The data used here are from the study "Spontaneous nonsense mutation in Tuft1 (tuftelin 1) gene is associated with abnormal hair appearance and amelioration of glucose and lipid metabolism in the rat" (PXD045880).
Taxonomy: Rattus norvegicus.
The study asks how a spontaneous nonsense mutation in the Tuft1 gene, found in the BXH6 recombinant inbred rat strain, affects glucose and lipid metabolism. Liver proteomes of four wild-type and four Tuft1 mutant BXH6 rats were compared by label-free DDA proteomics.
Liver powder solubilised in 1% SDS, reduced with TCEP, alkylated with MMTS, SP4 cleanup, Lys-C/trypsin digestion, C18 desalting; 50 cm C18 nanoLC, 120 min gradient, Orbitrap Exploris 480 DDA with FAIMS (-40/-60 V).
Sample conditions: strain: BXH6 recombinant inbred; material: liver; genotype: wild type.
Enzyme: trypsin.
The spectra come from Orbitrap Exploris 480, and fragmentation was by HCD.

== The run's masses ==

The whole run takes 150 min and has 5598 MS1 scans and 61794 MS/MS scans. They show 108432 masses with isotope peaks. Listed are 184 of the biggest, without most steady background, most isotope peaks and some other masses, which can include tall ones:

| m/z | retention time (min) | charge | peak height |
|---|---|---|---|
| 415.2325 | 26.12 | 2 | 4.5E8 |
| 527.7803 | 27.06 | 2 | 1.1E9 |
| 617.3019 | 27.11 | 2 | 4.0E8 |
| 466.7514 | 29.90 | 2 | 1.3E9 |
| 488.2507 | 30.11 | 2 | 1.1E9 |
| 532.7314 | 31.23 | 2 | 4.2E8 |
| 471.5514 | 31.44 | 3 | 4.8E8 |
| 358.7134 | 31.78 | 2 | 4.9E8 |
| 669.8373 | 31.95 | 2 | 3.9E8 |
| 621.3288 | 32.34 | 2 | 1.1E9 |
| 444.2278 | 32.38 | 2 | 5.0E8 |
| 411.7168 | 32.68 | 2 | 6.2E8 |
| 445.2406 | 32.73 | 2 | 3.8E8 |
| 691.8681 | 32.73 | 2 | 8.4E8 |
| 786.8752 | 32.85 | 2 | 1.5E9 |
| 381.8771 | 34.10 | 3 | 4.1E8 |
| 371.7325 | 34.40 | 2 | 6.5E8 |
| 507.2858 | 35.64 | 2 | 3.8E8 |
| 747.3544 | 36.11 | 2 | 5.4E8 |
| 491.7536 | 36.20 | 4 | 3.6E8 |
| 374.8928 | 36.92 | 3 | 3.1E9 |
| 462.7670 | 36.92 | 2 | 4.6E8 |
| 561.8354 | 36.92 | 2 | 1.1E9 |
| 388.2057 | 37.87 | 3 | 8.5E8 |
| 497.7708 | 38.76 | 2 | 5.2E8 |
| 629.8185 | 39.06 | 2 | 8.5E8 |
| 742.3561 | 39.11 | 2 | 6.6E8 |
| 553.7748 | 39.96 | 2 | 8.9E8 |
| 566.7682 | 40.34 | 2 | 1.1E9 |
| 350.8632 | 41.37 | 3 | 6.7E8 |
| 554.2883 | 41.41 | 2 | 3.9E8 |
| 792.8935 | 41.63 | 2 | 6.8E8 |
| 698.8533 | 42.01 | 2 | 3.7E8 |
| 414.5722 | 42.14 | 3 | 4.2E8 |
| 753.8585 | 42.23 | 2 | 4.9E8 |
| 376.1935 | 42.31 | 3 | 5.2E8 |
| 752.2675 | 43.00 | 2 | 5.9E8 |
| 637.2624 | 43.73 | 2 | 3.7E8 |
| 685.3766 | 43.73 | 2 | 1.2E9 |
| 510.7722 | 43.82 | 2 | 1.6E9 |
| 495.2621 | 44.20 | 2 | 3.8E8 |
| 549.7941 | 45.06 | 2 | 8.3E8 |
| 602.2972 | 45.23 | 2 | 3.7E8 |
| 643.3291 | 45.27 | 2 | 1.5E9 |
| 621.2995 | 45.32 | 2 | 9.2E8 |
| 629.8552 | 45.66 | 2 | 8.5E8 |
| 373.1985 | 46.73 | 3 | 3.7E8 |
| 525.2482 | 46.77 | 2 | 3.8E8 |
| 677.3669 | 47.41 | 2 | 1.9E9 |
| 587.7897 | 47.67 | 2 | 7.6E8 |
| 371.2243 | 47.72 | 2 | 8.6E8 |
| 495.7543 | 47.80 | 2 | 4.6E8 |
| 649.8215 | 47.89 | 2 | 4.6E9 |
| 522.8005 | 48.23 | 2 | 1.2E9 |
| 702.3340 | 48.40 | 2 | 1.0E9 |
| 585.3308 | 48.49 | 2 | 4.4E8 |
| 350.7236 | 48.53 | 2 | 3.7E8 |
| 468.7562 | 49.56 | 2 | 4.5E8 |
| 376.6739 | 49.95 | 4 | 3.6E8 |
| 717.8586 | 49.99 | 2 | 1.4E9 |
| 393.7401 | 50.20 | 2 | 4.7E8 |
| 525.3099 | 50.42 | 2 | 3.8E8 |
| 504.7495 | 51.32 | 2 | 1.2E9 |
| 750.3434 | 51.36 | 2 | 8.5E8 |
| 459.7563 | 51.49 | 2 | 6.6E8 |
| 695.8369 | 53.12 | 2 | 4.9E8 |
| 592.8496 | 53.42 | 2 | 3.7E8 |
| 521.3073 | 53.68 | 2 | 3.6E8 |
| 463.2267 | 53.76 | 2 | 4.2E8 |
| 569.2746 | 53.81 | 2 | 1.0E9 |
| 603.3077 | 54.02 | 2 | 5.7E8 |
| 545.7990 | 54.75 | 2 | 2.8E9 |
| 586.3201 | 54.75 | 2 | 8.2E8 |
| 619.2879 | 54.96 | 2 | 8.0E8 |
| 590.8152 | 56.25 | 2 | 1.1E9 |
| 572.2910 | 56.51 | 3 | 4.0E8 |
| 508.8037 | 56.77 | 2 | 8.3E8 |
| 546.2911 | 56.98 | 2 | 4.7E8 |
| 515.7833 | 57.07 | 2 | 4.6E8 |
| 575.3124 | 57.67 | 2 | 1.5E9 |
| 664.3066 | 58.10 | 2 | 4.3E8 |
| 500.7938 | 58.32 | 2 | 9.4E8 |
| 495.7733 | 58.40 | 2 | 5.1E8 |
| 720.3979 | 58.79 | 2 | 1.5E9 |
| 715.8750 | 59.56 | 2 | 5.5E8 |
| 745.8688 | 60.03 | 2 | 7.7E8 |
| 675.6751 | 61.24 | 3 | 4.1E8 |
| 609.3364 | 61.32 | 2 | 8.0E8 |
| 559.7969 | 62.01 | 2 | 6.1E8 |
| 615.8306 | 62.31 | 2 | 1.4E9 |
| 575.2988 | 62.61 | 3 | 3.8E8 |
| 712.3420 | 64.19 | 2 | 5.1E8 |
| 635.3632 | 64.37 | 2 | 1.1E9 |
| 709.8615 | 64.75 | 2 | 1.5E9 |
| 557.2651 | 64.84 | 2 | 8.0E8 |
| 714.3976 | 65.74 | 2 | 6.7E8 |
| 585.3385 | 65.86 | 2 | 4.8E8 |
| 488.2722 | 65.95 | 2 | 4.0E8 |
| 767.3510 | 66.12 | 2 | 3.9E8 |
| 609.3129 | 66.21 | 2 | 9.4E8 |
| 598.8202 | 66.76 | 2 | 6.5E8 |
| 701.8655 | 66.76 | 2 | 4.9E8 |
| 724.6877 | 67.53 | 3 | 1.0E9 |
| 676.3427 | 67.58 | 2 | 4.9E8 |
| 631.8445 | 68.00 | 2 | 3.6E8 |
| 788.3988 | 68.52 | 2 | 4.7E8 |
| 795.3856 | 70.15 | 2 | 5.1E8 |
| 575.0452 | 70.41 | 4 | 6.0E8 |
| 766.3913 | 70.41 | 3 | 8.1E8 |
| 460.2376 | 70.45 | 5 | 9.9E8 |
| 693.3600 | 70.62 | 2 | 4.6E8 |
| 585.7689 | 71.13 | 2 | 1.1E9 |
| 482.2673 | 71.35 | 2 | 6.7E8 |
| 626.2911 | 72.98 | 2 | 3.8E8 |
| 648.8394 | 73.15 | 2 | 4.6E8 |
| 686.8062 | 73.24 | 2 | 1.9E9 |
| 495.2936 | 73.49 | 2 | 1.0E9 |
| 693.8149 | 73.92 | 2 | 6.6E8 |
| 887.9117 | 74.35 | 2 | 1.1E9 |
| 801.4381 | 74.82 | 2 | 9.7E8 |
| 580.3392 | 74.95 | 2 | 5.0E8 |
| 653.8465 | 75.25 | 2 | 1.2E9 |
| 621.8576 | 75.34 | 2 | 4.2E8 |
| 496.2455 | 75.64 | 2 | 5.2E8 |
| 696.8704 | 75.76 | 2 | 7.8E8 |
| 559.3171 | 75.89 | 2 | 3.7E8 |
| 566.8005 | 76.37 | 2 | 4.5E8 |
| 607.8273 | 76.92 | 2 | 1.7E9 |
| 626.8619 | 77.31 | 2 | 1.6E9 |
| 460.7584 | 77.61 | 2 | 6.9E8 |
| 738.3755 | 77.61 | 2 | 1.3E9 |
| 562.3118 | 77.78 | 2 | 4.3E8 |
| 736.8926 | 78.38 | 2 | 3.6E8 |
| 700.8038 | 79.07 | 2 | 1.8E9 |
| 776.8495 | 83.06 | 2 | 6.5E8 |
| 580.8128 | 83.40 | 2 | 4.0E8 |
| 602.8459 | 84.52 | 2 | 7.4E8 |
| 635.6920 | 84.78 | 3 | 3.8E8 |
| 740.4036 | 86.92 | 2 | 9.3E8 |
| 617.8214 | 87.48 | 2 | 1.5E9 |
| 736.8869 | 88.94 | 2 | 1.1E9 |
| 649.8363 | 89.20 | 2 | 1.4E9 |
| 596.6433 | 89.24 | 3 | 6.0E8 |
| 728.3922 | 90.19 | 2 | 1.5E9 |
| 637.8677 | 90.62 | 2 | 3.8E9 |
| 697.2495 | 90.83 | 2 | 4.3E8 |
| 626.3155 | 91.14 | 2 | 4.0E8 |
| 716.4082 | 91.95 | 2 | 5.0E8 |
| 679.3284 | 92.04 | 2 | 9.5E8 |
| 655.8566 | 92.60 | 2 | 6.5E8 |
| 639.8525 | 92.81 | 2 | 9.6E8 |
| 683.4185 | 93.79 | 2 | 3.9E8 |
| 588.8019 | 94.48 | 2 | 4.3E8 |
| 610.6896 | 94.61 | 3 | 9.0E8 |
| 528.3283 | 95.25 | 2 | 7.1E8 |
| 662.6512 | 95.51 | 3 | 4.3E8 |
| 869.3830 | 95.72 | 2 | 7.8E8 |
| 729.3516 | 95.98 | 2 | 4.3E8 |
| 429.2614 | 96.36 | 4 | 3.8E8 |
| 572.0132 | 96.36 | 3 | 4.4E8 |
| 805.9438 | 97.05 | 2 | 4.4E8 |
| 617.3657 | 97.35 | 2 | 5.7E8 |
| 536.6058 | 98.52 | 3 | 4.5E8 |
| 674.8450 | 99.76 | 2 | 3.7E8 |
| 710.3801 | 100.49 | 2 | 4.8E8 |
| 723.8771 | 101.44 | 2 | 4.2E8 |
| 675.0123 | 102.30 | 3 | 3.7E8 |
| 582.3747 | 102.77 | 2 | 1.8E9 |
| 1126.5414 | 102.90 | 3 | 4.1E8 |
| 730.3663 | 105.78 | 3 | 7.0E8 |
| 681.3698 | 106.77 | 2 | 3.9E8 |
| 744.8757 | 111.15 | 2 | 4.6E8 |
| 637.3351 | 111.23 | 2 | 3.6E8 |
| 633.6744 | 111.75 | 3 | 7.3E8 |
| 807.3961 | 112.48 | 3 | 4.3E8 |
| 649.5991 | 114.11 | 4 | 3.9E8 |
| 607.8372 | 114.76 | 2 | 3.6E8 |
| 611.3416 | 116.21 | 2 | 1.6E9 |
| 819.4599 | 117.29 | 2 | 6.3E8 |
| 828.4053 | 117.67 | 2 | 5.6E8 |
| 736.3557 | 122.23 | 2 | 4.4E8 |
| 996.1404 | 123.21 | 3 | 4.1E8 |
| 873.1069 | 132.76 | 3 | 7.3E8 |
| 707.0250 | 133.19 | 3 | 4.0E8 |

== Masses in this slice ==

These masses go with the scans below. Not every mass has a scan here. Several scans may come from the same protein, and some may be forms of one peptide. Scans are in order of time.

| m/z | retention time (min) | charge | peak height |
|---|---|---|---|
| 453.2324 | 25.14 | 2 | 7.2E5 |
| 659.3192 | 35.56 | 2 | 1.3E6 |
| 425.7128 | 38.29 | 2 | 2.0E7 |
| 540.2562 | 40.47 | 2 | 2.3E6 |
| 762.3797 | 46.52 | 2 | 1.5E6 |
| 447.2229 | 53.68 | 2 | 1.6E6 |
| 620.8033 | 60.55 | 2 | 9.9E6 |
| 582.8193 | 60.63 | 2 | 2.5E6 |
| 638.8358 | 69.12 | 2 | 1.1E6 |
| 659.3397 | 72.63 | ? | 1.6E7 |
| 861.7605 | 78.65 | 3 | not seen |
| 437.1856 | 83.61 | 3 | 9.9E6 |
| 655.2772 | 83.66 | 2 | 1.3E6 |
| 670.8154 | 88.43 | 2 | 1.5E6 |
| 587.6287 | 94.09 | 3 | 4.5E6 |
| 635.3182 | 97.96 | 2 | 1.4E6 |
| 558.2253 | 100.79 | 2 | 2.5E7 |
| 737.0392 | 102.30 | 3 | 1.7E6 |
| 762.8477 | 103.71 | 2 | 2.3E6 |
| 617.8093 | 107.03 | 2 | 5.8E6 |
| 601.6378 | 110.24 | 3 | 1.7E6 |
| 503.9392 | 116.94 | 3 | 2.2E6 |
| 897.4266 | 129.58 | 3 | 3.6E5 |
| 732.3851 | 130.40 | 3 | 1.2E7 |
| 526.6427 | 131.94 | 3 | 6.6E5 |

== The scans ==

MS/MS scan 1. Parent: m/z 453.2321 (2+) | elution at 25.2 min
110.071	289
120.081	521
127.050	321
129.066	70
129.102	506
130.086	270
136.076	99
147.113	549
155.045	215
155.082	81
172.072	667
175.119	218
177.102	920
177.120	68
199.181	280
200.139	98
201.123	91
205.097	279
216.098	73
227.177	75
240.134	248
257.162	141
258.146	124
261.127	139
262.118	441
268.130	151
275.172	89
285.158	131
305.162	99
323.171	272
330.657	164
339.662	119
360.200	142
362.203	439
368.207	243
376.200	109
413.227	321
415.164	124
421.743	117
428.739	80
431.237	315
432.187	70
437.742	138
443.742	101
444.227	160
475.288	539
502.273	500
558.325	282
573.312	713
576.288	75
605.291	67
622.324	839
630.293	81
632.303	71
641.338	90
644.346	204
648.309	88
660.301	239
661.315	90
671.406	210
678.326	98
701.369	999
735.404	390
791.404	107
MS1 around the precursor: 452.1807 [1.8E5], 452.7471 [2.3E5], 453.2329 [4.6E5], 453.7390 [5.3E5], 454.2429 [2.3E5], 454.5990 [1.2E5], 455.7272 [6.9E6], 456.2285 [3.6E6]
First choice: GFGAAAAGQR
Estimated confidence: confident, 99%
Source protein: Major facilitator superfamily domain containing 4B2 like 2 (Mfsd4b3, M0RAV5)
Peak assignments: 701.369 y_8, 177.102 a_2, 573.312 y_6, 120.081 imm(F), 502.273 y_5, 262.118 b_3, 413.227 y_4-H2O, 431.237 y_4, 205.097 b_2, 175.119 y_1, 644.346 y_7, 444.227 p-H2O++, 360.200 y_3
Further peaks fit a co-eluting peptide: GNIM(+15.99)LSQK (2+), giving 147.113 y_1, 172.072 b_2, 275.172 y_2, 285.158 b_3, 362.203 y_3, 475.288 y_4, 622.324 y_5, 632.303 b_6, 735.404 y_6

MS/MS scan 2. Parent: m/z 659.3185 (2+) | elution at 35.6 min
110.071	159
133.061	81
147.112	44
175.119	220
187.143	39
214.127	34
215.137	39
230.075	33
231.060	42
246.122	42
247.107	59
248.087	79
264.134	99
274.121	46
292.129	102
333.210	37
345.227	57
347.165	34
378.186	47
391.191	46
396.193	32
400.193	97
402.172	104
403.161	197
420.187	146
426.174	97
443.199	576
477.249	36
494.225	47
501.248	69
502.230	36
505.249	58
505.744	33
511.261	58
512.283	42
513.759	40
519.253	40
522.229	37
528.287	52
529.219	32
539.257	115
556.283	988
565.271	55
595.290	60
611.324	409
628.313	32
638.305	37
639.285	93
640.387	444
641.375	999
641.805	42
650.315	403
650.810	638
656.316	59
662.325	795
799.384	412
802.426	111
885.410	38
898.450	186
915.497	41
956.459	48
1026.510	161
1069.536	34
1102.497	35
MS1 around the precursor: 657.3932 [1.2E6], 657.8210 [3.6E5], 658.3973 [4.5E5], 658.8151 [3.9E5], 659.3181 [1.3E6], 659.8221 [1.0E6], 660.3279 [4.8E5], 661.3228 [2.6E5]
First choice: QYQVHPAFGDR
Estimated confidence: confident, 99%
Source protein: Proline dehydrogenase (Prodh, F1MAR6)
Peak assignments: 662.325 y_6, 650.810 p-NH3++, 799.384 y_7, 650.315 p-H2O++, 175.119 y_1, 403.161 b_3-NH3, 898.450 y_8, 1026.510 y_9, 110.071 imm(H), 420.187 b_3, 402.172 b_3-H2O, 292.129 b_2, 264.134 a_2, 400.193 y_7++, 639.285 b_5-NH3, 501.248 b_4-H2O, 595.290 y_10++, 656.316 b_5, 505.249 y_9-NH3++, 565.271 y_5, 391.191 y_7-H2O++, 274.121 b_2-H2O, 519.253 b_4, 513.759 y_9++, 638.305 b_5-H2O, 502.230 b_4-NH3, 347.165 y_3, 505.744 b_9-H2O++

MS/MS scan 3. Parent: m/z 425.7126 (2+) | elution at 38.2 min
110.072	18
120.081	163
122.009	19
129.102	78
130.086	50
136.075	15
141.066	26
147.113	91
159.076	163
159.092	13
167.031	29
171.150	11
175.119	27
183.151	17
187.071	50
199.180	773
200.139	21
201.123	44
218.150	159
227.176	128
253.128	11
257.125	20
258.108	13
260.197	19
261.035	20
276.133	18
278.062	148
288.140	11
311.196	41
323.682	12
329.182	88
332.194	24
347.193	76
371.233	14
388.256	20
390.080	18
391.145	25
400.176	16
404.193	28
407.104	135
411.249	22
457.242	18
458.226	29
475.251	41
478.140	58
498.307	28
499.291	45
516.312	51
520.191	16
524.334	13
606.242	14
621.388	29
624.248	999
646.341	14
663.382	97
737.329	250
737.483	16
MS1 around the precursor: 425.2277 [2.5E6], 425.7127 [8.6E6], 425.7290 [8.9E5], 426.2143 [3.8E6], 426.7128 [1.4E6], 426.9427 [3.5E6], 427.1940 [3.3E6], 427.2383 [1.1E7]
First choice: LIC(+45.99)QEAK
Estimated confidence: confident, 99%
Source protein: Steroid 17-alpha-hydroxylase/17,20 lyase (Cyp17a1, P11715)
Peak assignments: 624.248 y_5, 199.180 a_2, 737.329 y_6, 218.150 y_2, 278.062 internal-C(+45.99)Q, 407.104 internal-C(+45.99)QE, 227.176 b_2, 147.113 y_1, 329.182 y_3-H2O, 129.102 y_1-H2O, 347.193 y_3, 478.140 internal-C(+45.99)QEA, 130.086 y_1-NH3, 201.123 y_2-NH3, 475.251 y_4, 458.226 y_4-NH3, 391.145 internal-IC(+45.99)Q, 200.139 y_2-H2O, 457.242 y_4-H2O, 520.191 internal-IC(+45.99)QE, 606.242 y_5-H2O, 258.108 internal-QE

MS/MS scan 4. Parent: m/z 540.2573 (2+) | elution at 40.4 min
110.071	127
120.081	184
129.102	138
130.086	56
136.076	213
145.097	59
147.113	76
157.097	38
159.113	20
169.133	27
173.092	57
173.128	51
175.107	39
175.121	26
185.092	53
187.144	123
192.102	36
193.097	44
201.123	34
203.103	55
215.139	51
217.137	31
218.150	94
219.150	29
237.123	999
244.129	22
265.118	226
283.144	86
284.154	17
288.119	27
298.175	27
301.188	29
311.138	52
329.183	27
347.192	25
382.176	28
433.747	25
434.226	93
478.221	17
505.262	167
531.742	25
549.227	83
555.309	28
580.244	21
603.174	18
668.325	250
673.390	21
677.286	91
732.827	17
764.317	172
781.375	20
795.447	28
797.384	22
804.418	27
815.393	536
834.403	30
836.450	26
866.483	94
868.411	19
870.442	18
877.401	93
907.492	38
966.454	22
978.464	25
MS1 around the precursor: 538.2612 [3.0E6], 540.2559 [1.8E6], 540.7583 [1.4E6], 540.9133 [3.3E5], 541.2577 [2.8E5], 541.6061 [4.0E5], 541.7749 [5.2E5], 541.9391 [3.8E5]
First choice: TYFYASEAK
Estimated confidence: confident, 99%
Source protein: Proline dehydrogenase (Prodh, F1MAR6)
Peak assignments: 237.123 a_2, 815.393 y_7, 668.325 y_6, 265.118 b_2, 136.076 imm(Y), 120.081 imm(F), 505.262 y_5, 129.102 y_1-H2O, 218.150 y_2, 434.226 y_4, 283.144 internal-YF-CO, 147.113 y_1, 130.086 y_1-NH3, 311.138 internal-YF, 201.123 y_2-NH3, 382.176 internal-FYA, 329.183 y_3-H2O, 288.119 internal-ASE, 347.192 y_3, 531.742 p-NH3++, 978.464 y_8, 797.384 y_7-H2O, 244.129 y_5-H2O++

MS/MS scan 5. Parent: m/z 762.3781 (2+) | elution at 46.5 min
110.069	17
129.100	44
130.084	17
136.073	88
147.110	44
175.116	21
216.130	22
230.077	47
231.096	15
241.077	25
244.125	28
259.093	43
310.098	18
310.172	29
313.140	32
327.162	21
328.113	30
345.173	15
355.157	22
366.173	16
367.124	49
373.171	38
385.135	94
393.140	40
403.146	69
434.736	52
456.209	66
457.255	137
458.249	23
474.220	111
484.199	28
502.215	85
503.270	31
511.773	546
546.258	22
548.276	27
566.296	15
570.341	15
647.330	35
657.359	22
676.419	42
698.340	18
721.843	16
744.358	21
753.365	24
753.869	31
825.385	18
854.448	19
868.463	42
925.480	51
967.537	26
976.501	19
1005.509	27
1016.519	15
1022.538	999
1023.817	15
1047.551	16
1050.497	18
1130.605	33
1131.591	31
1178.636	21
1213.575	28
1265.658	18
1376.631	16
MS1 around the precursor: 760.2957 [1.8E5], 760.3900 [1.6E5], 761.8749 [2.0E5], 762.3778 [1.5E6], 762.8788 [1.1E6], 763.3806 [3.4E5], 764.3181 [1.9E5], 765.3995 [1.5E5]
First choice: EESGVPGPNSLPANR
Estimated confidence: confident, 99%
Source protein: Equilibrative nucleoside transporter 1 (Slc29a1, O54698)
Peak assignments: 1022.538 y_10, 511.773 y_10++, 457.255 y_4, 474.220 a_5, 385.135 b_4-H2O, 502.215 b_5, 403.146 b_4, 434.736 y_8++, 925.480 y_9, 259.093 b_2, 868.463 y_8, 373.171 internal-ESGV, 753.869 p-NH3++, 328.113 b_3-H2O, 484.199 b_5-H2O, 1005.509 y_10-NH3, 753.365 p-H2O++, 1178.636 y_12, 1265.658 y_13, 570.341 y_5, 231.096 a_2, 566.296 internal-PGPNSL

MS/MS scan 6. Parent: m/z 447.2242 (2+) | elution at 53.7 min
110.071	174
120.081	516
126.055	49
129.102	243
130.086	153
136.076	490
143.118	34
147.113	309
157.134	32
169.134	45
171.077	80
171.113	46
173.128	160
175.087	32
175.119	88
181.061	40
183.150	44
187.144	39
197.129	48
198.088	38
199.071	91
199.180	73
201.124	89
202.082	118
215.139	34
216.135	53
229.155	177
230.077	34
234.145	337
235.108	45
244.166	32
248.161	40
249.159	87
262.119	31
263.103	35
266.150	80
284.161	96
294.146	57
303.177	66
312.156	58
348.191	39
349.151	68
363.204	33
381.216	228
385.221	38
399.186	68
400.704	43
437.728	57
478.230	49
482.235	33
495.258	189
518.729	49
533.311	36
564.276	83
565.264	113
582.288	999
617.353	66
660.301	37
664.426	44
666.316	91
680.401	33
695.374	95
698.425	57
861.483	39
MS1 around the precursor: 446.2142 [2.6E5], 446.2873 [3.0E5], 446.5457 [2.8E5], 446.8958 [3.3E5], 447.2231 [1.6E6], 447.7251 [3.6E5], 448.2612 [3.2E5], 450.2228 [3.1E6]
First choice: (-17.03)-QSISNFSK
Estimated confidence: confident, 99%
Source protein: Cytochrome P450 2C12, female-specific (Cyp2c12, P11510)
Peak assignments: 582.288 y_5, 120.081 imm(F), 234.145 y_2, 147.113 y_1, 129.102 y_1-H2O, 381.216 y_3, 495.258 y_4, 173.128 internal-SI-CO, 130.086 y_1-NH3, 202.082 internal-SN, 565.264 y_5-NH3, 284.161 a_3, 695.374 y_6, 199.071 b_2, 201.124 internal-SI, 564.276 y_5-H2O, 171.077 a_2, 399.186 b_4, 349.151 internal-SNF, 312.156 b_3, 294.146 b_3-H2O, 216.135 y_2-H2O, 478.230 y_4-NH3, 235.108 internal-FS, 181.061 b_2-H2O, 348.191 y_6++, 660.301 b_6, 363.204 y_3-H2O, 262.119 internal-NF

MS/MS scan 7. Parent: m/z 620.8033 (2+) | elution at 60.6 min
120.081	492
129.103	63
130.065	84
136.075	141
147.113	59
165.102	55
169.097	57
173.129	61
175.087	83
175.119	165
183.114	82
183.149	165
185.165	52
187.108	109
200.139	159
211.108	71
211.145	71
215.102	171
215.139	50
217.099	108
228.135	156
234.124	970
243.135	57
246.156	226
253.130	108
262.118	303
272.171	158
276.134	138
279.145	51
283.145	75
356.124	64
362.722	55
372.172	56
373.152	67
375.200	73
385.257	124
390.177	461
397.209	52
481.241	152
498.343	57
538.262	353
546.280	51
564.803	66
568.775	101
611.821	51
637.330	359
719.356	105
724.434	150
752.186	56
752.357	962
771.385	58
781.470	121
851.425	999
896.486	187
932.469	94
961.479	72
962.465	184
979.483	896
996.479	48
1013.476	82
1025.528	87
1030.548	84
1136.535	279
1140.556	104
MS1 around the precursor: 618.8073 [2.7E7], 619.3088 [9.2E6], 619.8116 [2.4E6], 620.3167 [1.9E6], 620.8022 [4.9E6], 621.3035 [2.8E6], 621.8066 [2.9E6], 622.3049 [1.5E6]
First choice: NFQVDVYEAR
Estimated confidence: confident, 99%
Source protein: Kynurenine 3-monooxygenase (Kmo, O88867)
Peak assignments: 851.425 y_7, 234.124 a_2, 752.357 y_6, 979.483 y_8, 120.081 imm(F), 390.177 b_3, 637.330 y_5, 538.262 y_4, 262.118 b_2, 246.156 y_2, 962.465 y_8-NH3, 215.102 internal-VD, 175.119 y_1, 200.139 internal-QV-CO, 228.135 internal-QV, 481.241 y_8-H2O++, 136.075 imm(Y), 276.134 internal-FQ, 187.108 internal-VD-CO, 375.200 y_3, 961.479 y_8-H2O, 373.152 b_3-NH3

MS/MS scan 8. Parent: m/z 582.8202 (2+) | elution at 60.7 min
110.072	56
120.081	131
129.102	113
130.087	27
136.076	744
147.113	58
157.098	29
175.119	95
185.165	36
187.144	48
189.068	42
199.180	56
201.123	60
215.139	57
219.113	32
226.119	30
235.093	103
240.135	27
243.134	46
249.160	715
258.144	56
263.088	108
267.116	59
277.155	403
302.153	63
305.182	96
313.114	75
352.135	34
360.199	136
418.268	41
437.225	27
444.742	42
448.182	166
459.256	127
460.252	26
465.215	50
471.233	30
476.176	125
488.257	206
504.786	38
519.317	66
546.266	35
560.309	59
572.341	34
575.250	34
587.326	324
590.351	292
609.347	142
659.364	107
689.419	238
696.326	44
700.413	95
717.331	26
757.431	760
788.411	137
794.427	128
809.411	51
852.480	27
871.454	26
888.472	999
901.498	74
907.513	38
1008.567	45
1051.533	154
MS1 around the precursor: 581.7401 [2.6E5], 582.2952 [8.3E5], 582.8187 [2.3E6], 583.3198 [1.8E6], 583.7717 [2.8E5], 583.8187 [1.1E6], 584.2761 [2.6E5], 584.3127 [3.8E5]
First choice: LYMGLVQGQR
Estimated confidence: probable, 90%
Source protein: Metabolism of cobalamin associated A (Mmaa, A0ABK0LT57)
Peak assignments: 888.472 y_8, 757.431 y_7, 136.076 imm(Y), 249.160 a_2, 277.155 b_2, 587.326 y_5, 488.257 y_4, 1051.533 y_9, 360.199 y_3, 659.364 b_6-H2O, 700.413 y_6, 175.119 y_1, 302.153 internal-MGL, 465.215 b_4, 444.742 y_8++, 189.068 internal-MG, 352.135 internal-YMG, 471.233 y_4-NH3, 437.225 a_4

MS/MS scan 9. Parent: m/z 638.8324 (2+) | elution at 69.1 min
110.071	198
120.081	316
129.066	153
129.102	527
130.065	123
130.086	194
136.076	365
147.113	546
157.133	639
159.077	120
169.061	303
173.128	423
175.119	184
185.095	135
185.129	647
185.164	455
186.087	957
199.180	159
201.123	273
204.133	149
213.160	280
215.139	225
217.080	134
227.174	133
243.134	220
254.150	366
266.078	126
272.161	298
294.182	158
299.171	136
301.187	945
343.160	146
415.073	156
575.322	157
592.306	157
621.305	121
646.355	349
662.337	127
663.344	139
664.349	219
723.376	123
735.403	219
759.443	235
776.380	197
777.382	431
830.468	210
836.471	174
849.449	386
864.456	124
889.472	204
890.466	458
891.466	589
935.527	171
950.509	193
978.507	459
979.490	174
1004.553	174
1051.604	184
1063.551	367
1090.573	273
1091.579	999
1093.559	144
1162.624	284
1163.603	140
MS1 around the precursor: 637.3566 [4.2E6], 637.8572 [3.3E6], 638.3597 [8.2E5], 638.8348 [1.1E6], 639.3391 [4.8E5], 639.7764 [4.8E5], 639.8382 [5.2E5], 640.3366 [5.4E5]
First choice: GQLENAEQLFK
Estimated confidence: probable, 90%
Source protein: Tetratricopeptide repeat protein 19, mitochondrial (Ttc19, D4A6D7)
Peak assignments: 1091.579 y_9, 186.087 b_2, 147.113 y_1, 129.102 y_1-H2O, 849.449 y_7, 646.355 y_5-H2O, 120.081 imm(F), 169.061 b_2-NH3, 735.403 y_6, 130.086 y_1-NH3, 294.182 y_2, 299.171 b_3

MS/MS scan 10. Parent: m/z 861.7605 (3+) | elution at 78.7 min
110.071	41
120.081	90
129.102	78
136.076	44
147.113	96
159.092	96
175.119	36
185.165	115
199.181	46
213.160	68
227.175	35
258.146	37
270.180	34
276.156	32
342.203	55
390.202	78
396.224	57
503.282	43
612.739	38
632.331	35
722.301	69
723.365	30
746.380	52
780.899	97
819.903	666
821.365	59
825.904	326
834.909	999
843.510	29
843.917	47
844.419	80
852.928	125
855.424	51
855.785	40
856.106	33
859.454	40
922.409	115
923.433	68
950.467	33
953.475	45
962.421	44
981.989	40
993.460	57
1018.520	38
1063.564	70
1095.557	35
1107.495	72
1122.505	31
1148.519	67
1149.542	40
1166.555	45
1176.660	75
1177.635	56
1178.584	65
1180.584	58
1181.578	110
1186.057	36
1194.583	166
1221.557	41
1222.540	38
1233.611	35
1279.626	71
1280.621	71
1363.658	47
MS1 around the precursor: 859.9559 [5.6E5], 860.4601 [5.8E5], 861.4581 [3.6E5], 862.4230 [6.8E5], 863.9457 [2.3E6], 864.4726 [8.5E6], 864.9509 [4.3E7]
First choice: IVGAPM(+15.99)HDLLLWNNATVTTC(+45.99)HSK
Estimated confidence: confident, 99%
Source protein: C-1-tetrahydrofolate synthase, cytoplasmic (Mthfd1, P27653)
Peak assignments: 922.409 y_8, 185.165 a_2, 159.092 imm(W), 147.113 y_1, 129.102 y_1-H2O, 1176.660 b_11, 1107.495 y_10, 1063.564 b_10, 722.301 y_6, 213.160 b_2, 1148.519 y_20-H2O++, 821.365 y_7, 993.460 y_9, 342.203 internal-DLL, 1166.555 b_21-H2O++, 1221.557 y_11, 110.071 imm(H), 1186.057 y_21++, 270.180 b_3, 950.467 b_9

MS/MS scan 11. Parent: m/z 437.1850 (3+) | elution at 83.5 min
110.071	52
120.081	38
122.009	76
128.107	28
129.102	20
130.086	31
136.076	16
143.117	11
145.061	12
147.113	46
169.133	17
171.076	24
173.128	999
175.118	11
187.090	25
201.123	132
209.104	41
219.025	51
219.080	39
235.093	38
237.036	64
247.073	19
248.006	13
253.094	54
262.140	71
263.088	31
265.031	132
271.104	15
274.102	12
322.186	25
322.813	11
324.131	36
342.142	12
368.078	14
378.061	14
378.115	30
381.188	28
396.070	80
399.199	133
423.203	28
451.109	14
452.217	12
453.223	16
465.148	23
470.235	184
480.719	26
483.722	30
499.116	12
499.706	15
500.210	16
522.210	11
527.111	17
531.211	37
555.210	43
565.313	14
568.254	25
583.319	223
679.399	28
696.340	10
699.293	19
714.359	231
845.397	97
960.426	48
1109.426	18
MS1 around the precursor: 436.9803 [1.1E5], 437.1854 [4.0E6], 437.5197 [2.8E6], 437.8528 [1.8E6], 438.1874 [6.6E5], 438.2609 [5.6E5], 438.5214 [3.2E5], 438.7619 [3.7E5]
First choice: SLC(+45.99)DMMLAHDK
Estimated confidence: confident, 99%
Source protein: Steroid 17-alpha-hydroxylase/17,20 lyase (Cyp17a1, P11715)
Peak assignments: 173.128 a_2, 714.359 y_6, 583.319 y_5, 470.235 y_4, 399.199 y_3, 201.123 b_2, 265.031 internal-C(+45.99)D, 845.397 y_7, 396.070 internal-C(+45.99)DM, 262.140 y_2, 237.036 internal-C(+45.99)D-CO, 253.094 internal-HD, 110.071 imm(H), 960.426 y_8, 147.113 y_1, 555.210 y_9++, 209.104 internal-AH, 219.080 internal-DM-CO, 235.093 internal-LC(+45.99)-CO, 324.131 internal-AHD, 263.088 internal-LC(+45.99), 130.086 y_1-NH3, 378.115 internal-LC(+45.99)D, 381.188 y_3-H2O, 423.203 y_7++, 480.719 y_8++, 322.186 internal-LAH, 465.148 b_4, 129.102 y_1-H2O, 247.073 internal-DM, 1109.426 y_9, 527.111 internal-C(+45.99)DMM, 565.313 y_5-H2O

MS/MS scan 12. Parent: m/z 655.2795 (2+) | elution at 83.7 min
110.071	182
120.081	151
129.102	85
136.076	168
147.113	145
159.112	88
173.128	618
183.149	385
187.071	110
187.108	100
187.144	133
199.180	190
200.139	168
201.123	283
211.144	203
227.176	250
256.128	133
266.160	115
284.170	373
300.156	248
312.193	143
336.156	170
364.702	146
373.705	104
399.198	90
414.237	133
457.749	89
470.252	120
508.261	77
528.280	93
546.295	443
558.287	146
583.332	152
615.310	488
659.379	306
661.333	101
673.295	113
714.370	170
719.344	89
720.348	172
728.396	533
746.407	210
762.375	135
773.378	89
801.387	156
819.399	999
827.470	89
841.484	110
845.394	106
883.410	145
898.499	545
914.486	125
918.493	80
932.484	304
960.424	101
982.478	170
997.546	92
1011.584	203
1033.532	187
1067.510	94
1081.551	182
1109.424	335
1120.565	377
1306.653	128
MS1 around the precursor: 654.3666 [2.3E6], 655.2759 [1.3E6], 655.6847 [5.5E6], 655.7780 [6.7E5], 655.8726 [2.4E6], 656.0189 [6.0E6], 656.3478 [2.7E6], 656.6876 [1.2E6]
Same neutral mass as scan 11, at another charge and at about the same time. Recurring here: scan 11's b_2, y_1, y_3, y_7, y_8 and y_9.
First choice: SLC(+45.99)DMMLAHDK
Estimated confidence: likely, 70%
Could also be: SLC(+45.99)DMMLADHK (unlikely, 25%)
Source protein: Steroid 17-alpha-hydroxylase/17,20 lyase (Cyp17a1, P11715), if the peptide is right
Peak assignments for the first candidate: 173.128 a_2, 1109.424 y_9, 201.123 b_2, 110.071 imm(H), 147.113 y_1, 845.394 y_7, 960.424 y_8, 399.198 y_3, 129.102 y_1-H2O
Further peaks fit a co-eluting peptide: GEILGLLGPEGAGK (2+), giving 187.071 b_2, 300.156 b_3, 558.287 y_6, 615.310 y_7, 728.396 y_8, 898.499 y_10, 1011.584 y_11

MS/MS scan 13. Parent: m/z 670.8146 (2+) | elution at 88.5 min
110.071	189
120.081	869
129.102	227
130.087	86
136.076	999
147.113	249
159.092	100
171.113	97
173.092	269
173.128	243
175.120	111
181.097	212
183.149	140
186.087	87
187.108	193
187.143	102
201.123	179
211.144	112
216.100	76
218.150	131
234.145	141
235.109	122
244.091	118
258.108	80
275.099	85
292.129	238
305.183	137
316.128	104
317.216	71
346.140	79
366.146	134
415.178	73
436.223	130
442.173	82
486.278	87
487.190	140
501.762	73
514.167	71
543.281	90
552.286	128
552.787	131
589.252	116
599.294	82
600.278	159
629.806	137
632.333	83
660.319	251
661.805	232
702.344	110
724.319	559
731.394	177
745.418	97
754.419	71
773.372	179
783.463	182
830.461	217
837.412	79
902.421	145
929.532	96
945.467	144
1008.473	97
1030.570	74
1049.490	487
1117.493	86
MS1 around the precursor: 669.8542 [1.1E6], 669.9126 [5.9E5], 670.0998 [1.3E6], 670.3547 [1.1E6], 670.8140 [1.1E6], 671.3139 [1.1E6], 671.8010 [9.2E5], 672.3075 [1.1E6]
First choice: QGFGNLPIC(+45.99)M(+15.99)AK
Estimated confidence: confident, 99%
Source protein: C-1-tetrahydrofolate synthase, cytoplasmic (Mthfd1, P27653)
Peak assignments: 120.081 imm(F), 724.319 y_6, 660.319 y_6-CH4SO, 147.113 y_1, 661.805 p-H2O++, 129.102 y_1-H2O, 201.123 y_2-NH3, 600.278 b_6-NH3, 487.190 b_5-NH3, 218.150 y_2, 316.128 b_3-NH3, 1008.473 y_9, 186.087 b_2, 130.087 y_1-NH3, 599.294 b_6-H2O

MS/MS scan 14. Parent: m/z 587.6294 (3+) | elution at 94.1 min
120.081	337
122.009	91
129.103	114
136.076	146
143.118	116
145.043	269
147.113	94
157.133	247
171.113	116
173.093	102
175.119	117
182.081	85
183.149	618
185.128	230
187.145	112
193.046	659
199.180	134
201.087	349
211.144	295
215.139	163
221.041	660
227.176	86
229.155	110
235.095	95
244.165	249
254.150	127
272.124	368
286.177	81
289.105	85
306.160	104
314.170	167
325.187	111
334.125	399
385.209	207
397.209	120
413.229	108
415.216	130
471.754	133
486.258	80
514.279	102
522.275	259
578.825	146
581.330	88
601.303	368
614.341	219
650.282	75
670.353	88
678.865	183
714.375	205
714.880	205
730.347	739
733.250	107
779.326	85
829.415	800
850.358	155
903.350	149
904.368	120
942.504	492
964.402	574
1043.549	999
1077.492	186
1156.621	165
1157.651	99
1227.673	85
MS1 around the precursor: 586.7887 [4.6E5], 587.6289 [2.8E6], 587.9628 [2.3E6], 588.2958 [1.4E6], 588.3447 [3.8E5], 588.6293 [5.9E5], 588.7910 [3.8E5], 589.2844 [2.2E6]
First choice: AC(+45.99)LAEAITLVESTHTR
Estimated confidence: confident, 99%
Source protein: Metabolism of cobalamin associated A (Mmaa, A0ABK0LT57)
Peak assignments: 1043.549 y_9, 829.415 y_7, 730.347 y_6, 221.041 b_2, 193.046 a_2, 942.504 y_8, 334.125 b_3, 601.303 y_5, 272.124 internal-AEA, 201.087 internal-AE, 522.275 y_9++, 157.133 internal-LA-CO, 185.128 internal-LA, 614.341 y_11++, 385.209 internal-LAEA, 714.880 y_13++ 13C, 714.375 y_13++, 678.865 y_12++, 314.170 internal-LAE, 1156.621 y_10, 215.139 internal-IT, 578.825 y_10++, 471.754 y_8++, 415.216 y_7++, 175.119 y_1, 187.145 internal-IT-CO, 413.229 y_3, 514.279 y_4, 173.093 internal-AE-CO, 670.353 y_12-NH3++, 1227.673 y_11, 286.177 internal-AIT

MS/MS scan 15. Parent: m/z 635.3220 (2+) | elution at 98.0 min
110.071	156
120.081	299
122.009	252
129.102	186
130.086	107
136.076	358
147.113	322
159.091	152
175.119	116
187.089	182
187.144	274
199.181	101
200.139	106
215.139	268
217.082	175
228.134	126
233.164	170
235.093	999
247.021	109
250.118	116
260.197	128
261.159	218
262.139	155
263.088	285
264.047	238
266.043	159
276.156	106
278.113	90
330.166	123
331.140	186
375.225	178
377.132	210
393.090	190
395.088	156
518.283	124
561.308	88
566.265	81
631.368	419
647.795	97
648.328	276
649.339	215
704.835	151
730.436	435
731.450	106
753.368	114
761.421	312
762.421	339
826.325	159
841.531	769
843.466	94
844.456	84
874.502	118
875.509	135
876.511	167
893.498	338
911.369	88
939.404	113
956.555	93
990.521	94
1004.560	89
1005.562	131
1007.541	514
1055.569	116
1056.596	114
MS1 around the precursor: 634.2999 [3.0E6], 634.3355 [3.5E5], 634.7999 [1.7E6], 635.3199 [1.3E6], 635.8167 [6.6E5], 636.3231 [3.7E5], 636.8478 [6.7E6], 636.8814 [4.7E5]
First choice: C(+45.99)LNYVLEELK
Estimated confidence: probable, 90%
Source protein: Proline dehydrogenase (Prodh, F1MAR6)
Peak assignments: 235.093 a_2, 1007.541 y_8, 730.436 y_6, 631.368 y_5, 136.076 imm(Y), 893.498 y_7, 147.113 y_1, 263.088 b_2, 122.009 a_1, 377.132 b_3, 129.102 y_1-H2O, 260.197 y_2, 518.283 y_4, 130.086 y_1-NH3, 990.521 y_8-NH3
Further peaks fit a co-eluting peptide: C(+45.99)NEIISWLDK (2+), giving 262.139 y_2, 264.047 b_2, 375.225 y_3, 393.090 b_3, 561.308 y_4, 761.421 y_6, 874.502 y_7

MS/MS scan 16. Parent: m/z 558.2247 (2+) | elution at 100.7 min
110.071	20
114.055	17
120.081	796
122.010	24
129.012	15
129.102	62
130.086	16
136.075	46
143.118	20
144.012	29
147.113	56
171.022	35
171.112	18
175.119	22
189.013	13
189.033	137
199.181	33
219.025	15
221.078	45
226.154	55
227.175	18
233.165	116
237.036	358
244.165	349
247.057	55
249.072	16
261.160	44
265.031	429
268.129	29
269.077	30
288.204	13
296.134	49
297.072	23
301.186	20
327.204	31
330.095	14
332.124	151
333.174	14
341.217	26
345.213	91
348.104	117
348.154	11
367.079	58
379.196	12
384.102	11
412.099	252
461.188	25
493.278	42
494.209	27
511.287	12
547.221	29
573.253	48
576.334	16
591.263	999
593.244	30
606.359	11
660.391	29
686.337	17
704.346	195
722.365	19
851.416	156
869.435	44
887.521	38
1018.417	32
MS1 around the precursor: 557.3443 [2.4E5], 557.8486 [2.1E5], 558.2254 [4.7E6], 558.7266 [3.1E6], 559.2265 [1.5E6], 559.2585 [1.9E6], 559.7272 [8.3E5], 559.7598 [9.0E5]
First choice: DC(+45.99)FIPC(+45.99)TPK
Estimated confidence: confident, 99%
Source protein: C-1-tetrahydrofolate synthase, cytoplasmic (Mthfd1, P27653)
Peak assignments: 591.263 y_5, 120.081 imm(F), 265.031 b_2, 237.036 a_2, 244.165 y_2, 412.099 b_3, 704.346 y_6, 851.416 y_7, 348.104 internal-PC(+45.99)T, 233.165 internal-FI-CO, 345.213 y_3, 129.102 y_1-H2O, 147.113 y_1, 226.154 y_2-H2O, 247.057 internal-PC(+45.99), 296.134 y_5++, 573.253 y_5-H2O, 261.160 internal-FI, 327.204 y_3-H2O, 269.077 internal-C(+45.99)F-CO, 494.209 y_4, 461.188 internal-IPC(+45.99)T, 297.072 internal-C(+45.99)F, 686.337 y_6-H2O, 130.086 y_1-NH3, 330.095 internal-PC(+45.99)T-H2O, 384.102 a_3

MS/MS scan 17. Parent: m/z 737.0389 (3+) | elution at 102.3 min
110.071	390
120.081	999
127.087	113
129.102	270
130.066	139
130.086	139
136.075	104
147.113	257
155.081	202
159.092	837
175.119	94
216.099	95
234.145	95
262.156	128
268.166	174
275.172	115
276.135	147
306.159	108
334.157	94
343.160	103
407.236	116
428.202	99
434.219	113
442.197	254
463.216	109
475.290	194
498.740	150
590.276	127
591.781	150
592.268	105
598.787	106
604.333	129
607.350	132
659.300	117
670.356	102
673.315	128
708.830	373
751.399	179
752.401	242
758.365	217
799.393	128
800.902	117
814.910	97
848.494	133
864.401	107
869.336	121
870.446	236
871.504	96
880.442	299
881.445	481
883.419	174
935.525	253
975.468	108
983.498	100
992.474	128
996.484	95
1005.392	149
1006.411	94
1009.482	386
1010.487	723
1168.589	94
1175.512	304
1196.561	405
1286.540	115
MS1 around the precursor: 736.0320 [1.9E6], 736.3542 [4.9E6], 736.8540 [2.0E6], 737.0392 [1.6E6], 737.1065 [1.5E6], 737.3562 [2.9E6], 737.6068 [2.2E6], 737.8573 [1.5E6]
First choice: KGEPISC(+45.99)EDLGVSGALTVLM(+15.99)K
Estimated confidence: probable, 90%
Source protein: C-1-tetrahydrofolate synthase, cytoplasmic (Mthfd1, P27653)
Peak assignments: 1175.512 b_11, 129.102 y_1-H2O, 147.113 y_1, 935.525 y_9, 1005.392 b_9, 130.086 y_1-NH3, 848.494 y_8, 607.350 y_5, 799.393 y_15++, 407.236 y_3
Further peaks fit a co-eluting peptide: AGFWEEFESLQK (2+), giving 275.172 y_2, 276.135 b_3, 475.290 y_4, 604.333 y_5, 751.399 y_6, 880.442 y_7, 1009.482 y_8

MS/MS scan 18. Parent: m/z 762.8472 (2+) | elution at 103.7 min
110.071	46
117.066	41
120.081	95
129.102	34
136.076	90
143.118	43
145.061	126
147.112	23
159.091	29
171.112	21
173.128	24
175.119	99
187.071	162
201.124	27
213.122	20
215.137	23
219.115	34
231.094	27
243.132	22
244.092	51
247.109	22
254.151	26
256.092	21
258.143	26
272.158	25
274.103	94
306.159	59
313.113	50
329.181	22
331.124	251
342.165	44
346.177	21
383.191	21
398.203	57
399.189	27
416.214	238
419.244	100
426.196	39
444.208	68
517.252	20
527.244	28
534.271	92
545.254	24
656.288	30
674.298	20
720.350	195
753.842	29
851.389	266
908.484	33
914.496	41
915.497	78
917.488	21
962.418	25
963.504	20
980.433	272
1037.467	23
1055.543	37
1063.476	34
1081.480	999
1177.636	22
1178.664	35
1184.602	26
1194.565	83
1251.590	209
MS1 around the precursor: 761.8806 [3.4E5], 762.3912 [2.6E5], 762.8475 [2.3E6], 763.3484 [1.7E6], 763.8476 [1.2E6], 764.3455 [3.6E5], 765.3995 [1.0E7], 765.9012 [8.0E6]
First choice: SGEGITEMWDIMR
Estimated confidence: confident, 99%
Source protein: Metabolism of cobalamin associated A (Mmaa, A0ABK0LT57)
Peak assignments: 1081.480 y_8, 980.433 y_7, 851.389 y_6, 331.124 b_4, 416.214 a_5, 1251.590 y_10, 720.350 y_5, 187.071 internal-GE, 145.061 b_2, 419.244 y_3, 175.119 y_1, 274.103 b_3, 534.271 y_4, 1194.565 y_9, 444.208 b_5, 306.159 y_2, 244.092 internal-GEG, 313.113 b_4-H2O, 143.118 internal-GI-CO, 117.066 a_2, 426.196 y_6++, 1063.476 y_8-H2O, 656.288 b_7-H2O, 159.091 imm(W), 753.842 p-H2O++, 527.244 b_6-H2O, 254.151 internal-GIT-H2O, 962.418 y_7-H2O, 272.158 internal-GIT, 545.254 b_6, 215.137 internal-IT, 256.092 b_3-H2O, 171.112 internal-GI, 674.298 b_7

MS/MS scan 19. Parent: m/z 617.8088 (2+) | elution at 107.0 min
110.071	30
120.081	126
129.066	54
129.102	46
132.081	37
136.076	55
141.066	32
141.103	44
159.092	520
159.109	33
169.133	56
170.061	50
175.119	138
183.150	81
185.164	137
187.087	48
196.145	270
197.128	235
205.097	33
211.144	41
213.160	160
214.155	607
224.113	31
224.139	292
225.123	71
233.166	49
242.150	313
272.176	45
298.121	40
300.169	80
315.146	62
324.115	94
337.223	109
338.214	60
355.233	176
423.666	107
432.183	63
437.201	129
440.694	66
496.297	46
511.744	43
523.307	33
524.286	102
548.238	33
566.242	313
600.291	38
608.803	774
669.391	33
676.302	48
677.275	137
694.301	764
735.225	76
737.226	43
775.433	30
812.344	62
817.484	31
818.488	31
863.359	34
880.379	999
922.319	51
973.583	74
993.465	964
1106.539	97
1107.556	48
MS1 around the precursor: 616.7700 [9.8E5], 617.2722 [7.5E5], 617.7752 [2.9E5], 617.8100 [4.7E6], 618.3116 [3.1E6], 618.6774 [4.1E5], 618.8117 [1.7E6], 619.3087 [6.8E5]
First choice: QLLWQELC(+45.99)R
Estimated confidence: confident, 99%
Source protein: Proline dehydrogenase (Prodh, F1MAR6)
Peak assignments: 880.379 y_6, 993.465 y_7, 608.803 p-H2O++, 694.301 y_5, 214.155 a_2, 159.092 imm(W), 566.242 y_4, 242.150 b_2, 224.139 b_2-H2O, 355.233 b_3, 175.119 y_1, 677.275 y_5-NH3, 437.201 y_3, 337.223 b_3-H2O, 524.286 b_4-NH3, 1106.539 y_8, 324.115 y_2, 300.169 internal-LW, 225.123 b_2-NH3, 440.694 y_6++, 432.183 y_6-NH3++, 315.146 internal-WQ, 272.176 internal-LW-CO, 863.359 y_6-NH3, 523.307 b_4-H2O

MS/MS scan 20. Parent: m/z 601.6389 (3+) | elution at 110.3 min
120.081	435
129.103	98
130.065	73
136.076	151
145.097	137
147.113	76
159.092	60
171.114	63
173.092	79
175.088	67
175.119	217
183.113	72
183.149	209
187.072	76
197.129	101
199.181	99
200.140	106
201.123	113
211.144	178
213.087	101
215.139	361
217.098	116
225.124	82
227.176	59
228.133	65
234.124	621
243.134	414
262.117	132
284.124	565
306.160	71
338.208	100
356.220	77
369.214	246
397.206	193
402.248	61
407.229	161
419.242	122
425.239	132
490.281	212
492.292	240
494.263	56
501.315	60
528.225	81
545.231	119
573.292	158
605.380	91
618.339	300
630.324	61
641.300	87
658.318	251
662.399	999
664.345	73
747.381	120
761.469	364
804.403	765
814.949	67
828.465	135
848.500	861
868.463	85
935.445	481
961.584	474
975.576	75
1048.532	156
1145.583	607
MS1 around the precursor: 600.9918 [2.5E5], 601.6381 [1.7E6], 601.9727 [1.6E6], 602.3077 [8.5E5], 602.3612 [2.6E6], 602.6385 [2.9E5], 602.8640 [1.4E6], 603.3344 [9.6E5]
First choice: NFPDAIPLMGEQALMR
Estimated confidence: confident, 99%
Source protein: Kynurenine 3-monooxygenase (Kmo, O88867)
Peak assignments: 804.403 y_7, 234.124 a_2, 1145.583 y_10, 284.124 internal-PDA, 935.445 y_8, 120.081 imm(F), 618.339 y_5, 658.318 b_6, 175.119 y_1, 490.281 y_4, 397.206 internal-PDAI, 573.292 y_10++, 1048.532 y_9, 262.117 b_2, 419.242 y_3, 747.381 y_6, 545.231 b_5, 641.300 b_6-NH3, 868.463 b_8, 306.160 y_2, 630.324 a_6, 494.263 internal-PDAIP
Further peaks fit a co-eluting peptide: ELLSVGLGFLR (2+), giving 243.134 b_2, 356.220 b_3, 492.292 y_4, 605.380 y_5, 662.399 y_6, 761.469 y_7, 848.500 y_8, 961.584 y_9

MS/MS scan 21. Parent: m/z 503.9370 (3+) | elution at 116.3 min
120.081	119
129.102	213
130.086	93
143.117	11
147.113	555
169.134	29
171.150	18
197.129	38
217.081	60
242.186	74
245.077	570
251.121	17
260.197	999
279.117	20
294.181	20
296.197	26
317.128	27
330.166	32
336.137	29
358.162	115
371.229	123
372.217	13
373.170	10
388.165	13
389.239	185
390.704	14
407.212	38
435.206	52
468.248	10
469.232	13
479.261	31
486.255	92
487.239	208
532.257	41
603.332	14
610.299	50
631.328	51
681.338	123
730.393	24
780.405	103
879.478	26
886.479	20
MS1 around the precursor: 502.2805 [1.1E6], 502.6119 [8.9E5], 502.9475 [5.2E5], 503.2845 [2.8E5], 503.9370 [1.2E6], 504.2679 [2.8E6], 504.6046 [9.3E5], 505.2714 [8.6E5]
First choice: MFGVPVVVAMNAFK
Estimated confidence: confident, 99%
Source protein: C-1-tetrahydrofolate synthase, cytoplasmic (Mthfd1, P27653)
Peak assignments: 147.113 y_1, 129.102 y_1-H2O, 681.338 y_6, 120.081 imm(F), 780.405 y_7, 130.086 y_1-NH3, 435.206 b_4, 631.328 b_6, 610.299 y_5, 532.257 b_5, 407.212 a_4, 479.261 y_4, 336.137 b_3, 317.128 internal-AMN, 879.478 y_8, 296.197 internal-VPV, 730.393 b_7, 294.181 y_2, 279.117 b_2, 251.121 a_2, 603.332 a_6, 390.704 y_7++, 388.165 internal-AMNA

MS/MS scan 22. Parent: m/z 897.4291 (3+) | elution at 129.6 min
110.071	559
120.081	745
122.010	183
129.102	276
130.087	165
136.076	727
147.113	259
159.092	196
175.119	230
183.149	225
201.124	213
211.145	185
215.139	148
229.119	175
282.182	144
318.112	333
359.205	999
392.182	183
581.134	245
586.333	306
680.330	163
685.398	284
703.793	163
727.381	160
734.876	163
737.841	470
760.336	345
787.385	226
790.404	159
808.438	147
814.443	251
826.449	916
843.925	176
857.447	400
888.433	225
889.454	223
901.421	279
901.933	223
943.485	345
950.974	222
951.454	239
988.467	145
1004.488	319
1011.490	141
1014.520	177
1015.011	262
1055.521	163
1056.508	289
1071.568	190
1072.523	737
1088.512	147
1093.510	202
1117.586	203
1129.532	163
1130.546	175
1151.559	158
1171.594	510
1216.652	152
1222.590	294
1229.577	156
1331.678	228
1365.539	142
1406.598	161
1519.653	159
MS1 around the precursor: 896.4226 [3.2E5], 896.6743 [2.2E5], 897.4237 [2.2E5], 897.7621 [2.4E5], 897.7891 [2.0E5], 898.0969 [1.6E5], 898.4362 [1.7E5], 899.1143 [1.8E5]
First choice: ELSIHFVPGC(+45.99)C(+45.99)QLVEEEVNIPSR
Estimated confidence: probable, 90%
Source protein: Methionine adenosyltransferase 2 subunit beta (Mat2b, Q5U2R0)
Peak assignments: 359.205 y_3, 826.449 b_7, 120.081 imm(F), 1072.523 y_9, 110.071 imm(H), 1171.594 y_10, 760.336 b_13++, 943.485 y_8, 586.333 y_5, 685.398 y_6, 814.443 y_7, 581.134 internal-PGC(+45.99)C(+45.99)Q, 175.119 y_1, 183.149 internal-IP-CO, 201.124 internal-LS, 211.145 internal-IP, 229.119 internal-VE, 703.793 b_12++, 1129.532 b_10, 727.381 b_6, 1519.653 b_13, 215.139 a_2, 808.438 b_7-H2O

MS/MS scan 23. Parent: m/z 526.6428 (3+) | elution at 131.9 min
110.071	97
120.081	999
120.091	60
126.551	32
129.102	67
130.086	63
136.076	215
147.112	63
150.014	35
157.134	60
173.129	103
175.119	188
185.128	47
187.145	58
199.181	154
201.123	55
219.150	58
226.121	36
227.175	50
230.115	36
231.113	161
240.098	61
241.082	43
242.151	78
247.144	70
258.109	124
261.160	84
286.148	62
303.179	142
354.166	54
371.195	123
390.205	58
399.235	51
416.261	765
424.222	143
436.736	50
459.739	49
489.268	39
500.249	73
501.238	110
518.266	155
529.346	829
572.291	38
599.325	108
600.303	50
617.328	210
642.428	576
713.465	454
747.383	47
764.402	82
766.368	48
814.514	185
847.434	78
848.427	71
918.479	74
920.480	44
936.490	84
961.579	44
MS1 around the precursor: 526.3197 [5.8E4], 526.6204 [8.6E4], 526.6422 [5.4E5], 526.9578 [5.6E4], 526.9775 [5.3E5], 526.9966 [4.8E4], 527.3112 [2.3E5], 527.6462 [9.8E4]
First choice: QELFVFTALLLQR
Estimated confidence: confident, 99%
Source protein: Steroid 17-alpha-hydroxylase/17,20 lyase (Cyp17a1, P11715)
Peak assignments: 120.081 imm(F), 529.346 y_4, 416.261 y_3, 642.428 y_5, 713.465 y_6, 617.328 b_5, 175.119 y_1, 814.514 y_7, 518.266 b_4, 199.181 internal-LL-CO, 303.179 y_2, 258.109 b_2, 371.195 b_3, 501.238 b_4-NH3, 599.325 b_5-H2O, 261.160 internal-LF, 936.490 b_8, 764.402 b_6, 242.151 internal-LQ, 847.434 b_7-H2O, 918.479 b_8-H2O, 500.249 b_4-H2O, 848.427 b_7-NH3, 247.144 internal-FV, 286.148 y_2-NH3, 240.098 b_2-H2O, 157.134 internal-AL-CO, 390.205 internal-ELF, 219.150 internal-FV-CO, 354.166 b_3-NH3, 399.235 y_3-NH3, 600.303 b_5-NH3, 227.175 internal-LL, 747.383 b_6-NH3, 185.128 internal-AL, 961.579 y_8, 241.082 b_2-NH3, 489.268 internal-ELFV, 230.115 a_2

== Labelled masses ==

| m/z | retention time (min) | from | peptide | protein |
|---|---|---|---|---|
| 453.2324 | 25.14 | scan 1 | GFGAAAAGQR | Mfsd4b3 |
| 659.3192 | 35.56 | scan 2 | QYQVHPAFGDR | Prodh |
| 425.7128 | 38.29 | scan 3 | LIC(+45.99)QEAK | Cyp17a1 |
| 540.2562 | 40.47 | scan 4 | TYFYASEAK | Prodh |
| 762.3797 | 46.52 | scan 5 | EESGVPGPNSLPANR | Slc29a1 |
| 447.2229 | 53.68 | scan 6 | (-17.03)-QSISNFSK | Cyp2c12 |
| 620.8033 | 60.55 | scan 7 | NFQVDVYEAR | Kmo |
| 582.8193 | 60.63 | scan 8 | LYMGLVQGQR | Mmaa |
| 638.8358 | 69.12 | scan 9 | GQLENAEQLFK | Ttc19 |
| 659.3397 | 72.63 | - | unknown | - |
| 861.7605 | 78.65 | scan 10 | IVGAPM(+15.99)HDLLLWNNATVTTC(+45.99)HSK | Mthfd1 |
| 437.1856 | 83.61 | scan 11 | SLC(+45.99)DMMLAHDK | Cyp17a1 |
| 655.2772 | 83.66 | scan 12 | SLC(+45.99)DMMLAHDK (uncertain) | Cyp17a1, if the peptide is right |
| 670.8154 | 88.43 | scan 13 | QGFGNLPIC(+45.99)M(+15.99)AK | Mthfd1 |
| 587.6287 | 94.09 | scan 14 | AC(+45.99)LAEAITLVESTHTR | Mmaa |
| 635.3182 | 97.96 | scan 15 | C(+45.99)LNYVLEELK | Prodh |
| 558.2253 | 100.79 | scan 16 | DC(+45.99)FIPC(+45.99)TPK | Mthfd1 |
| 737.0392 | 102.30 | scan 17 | KGEPISC(+45.99)EDLGVSGALTVLM(+15.99)K | Mthfd1 |
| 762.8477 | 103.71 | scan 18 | SGEGITEMWDIMR | Mmaa |
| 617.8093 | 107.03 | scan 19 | QLLWQELC(+45.99)R | Prodh |
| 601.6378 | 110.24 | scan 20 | NFPDAIPLMGEQALMR | Kmo |
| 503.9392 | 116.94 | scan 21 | MFGVPVVVAMNAFK | Mthfd1 |
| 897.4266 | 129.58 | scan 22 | ELSIHFVPGC(+45.99)C(+45.99)QLVEEEVNIPSR | Mat2b |
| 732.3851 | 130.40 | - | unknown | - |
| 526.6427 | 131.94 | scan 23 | QELFVFTALLLQR | Cyp17a1 |

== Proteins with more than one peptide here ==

- Scans 2, 4, 15 and 19: 4 peptides of Proline dehydrogenase (Prodh, F1MAR6). These scans cover residues 206-216, 225-233, 503-512 and 606-614 of its 626 residues.
- Scans 3, 11 and 23: 3 peptides of Steroid 17-alpha-hydroxylase/17,20 lyase (Cyp17a1, P11715). These scans cover residues 144-161 and 449-461 of its 507 residues. Scan 12 may belong here too.
- Scans 7 and 20: 2 peptides of Kynurenine 3-monooxygenase (Kmo, O88867). These scans cover residues 31-40 and 260-275 of its 478 residues.
- Scans 8, 14 and 18: 3 peptides of Metabolism of cobalamin associated A (Mmaa, A0ABK0LT57). These scans cover residues 86-111 and 338-350 of its 425 residues.
- Scans 10, 13, 16, 17 and 21: 5 peptides of C-1-tetrahydrofolate synthase, cytoplasmic (Mthfd1, P27653). These scans cover residues 142-150, 176-198, 596-616, 747-760 and 855-866 of its 935 residues.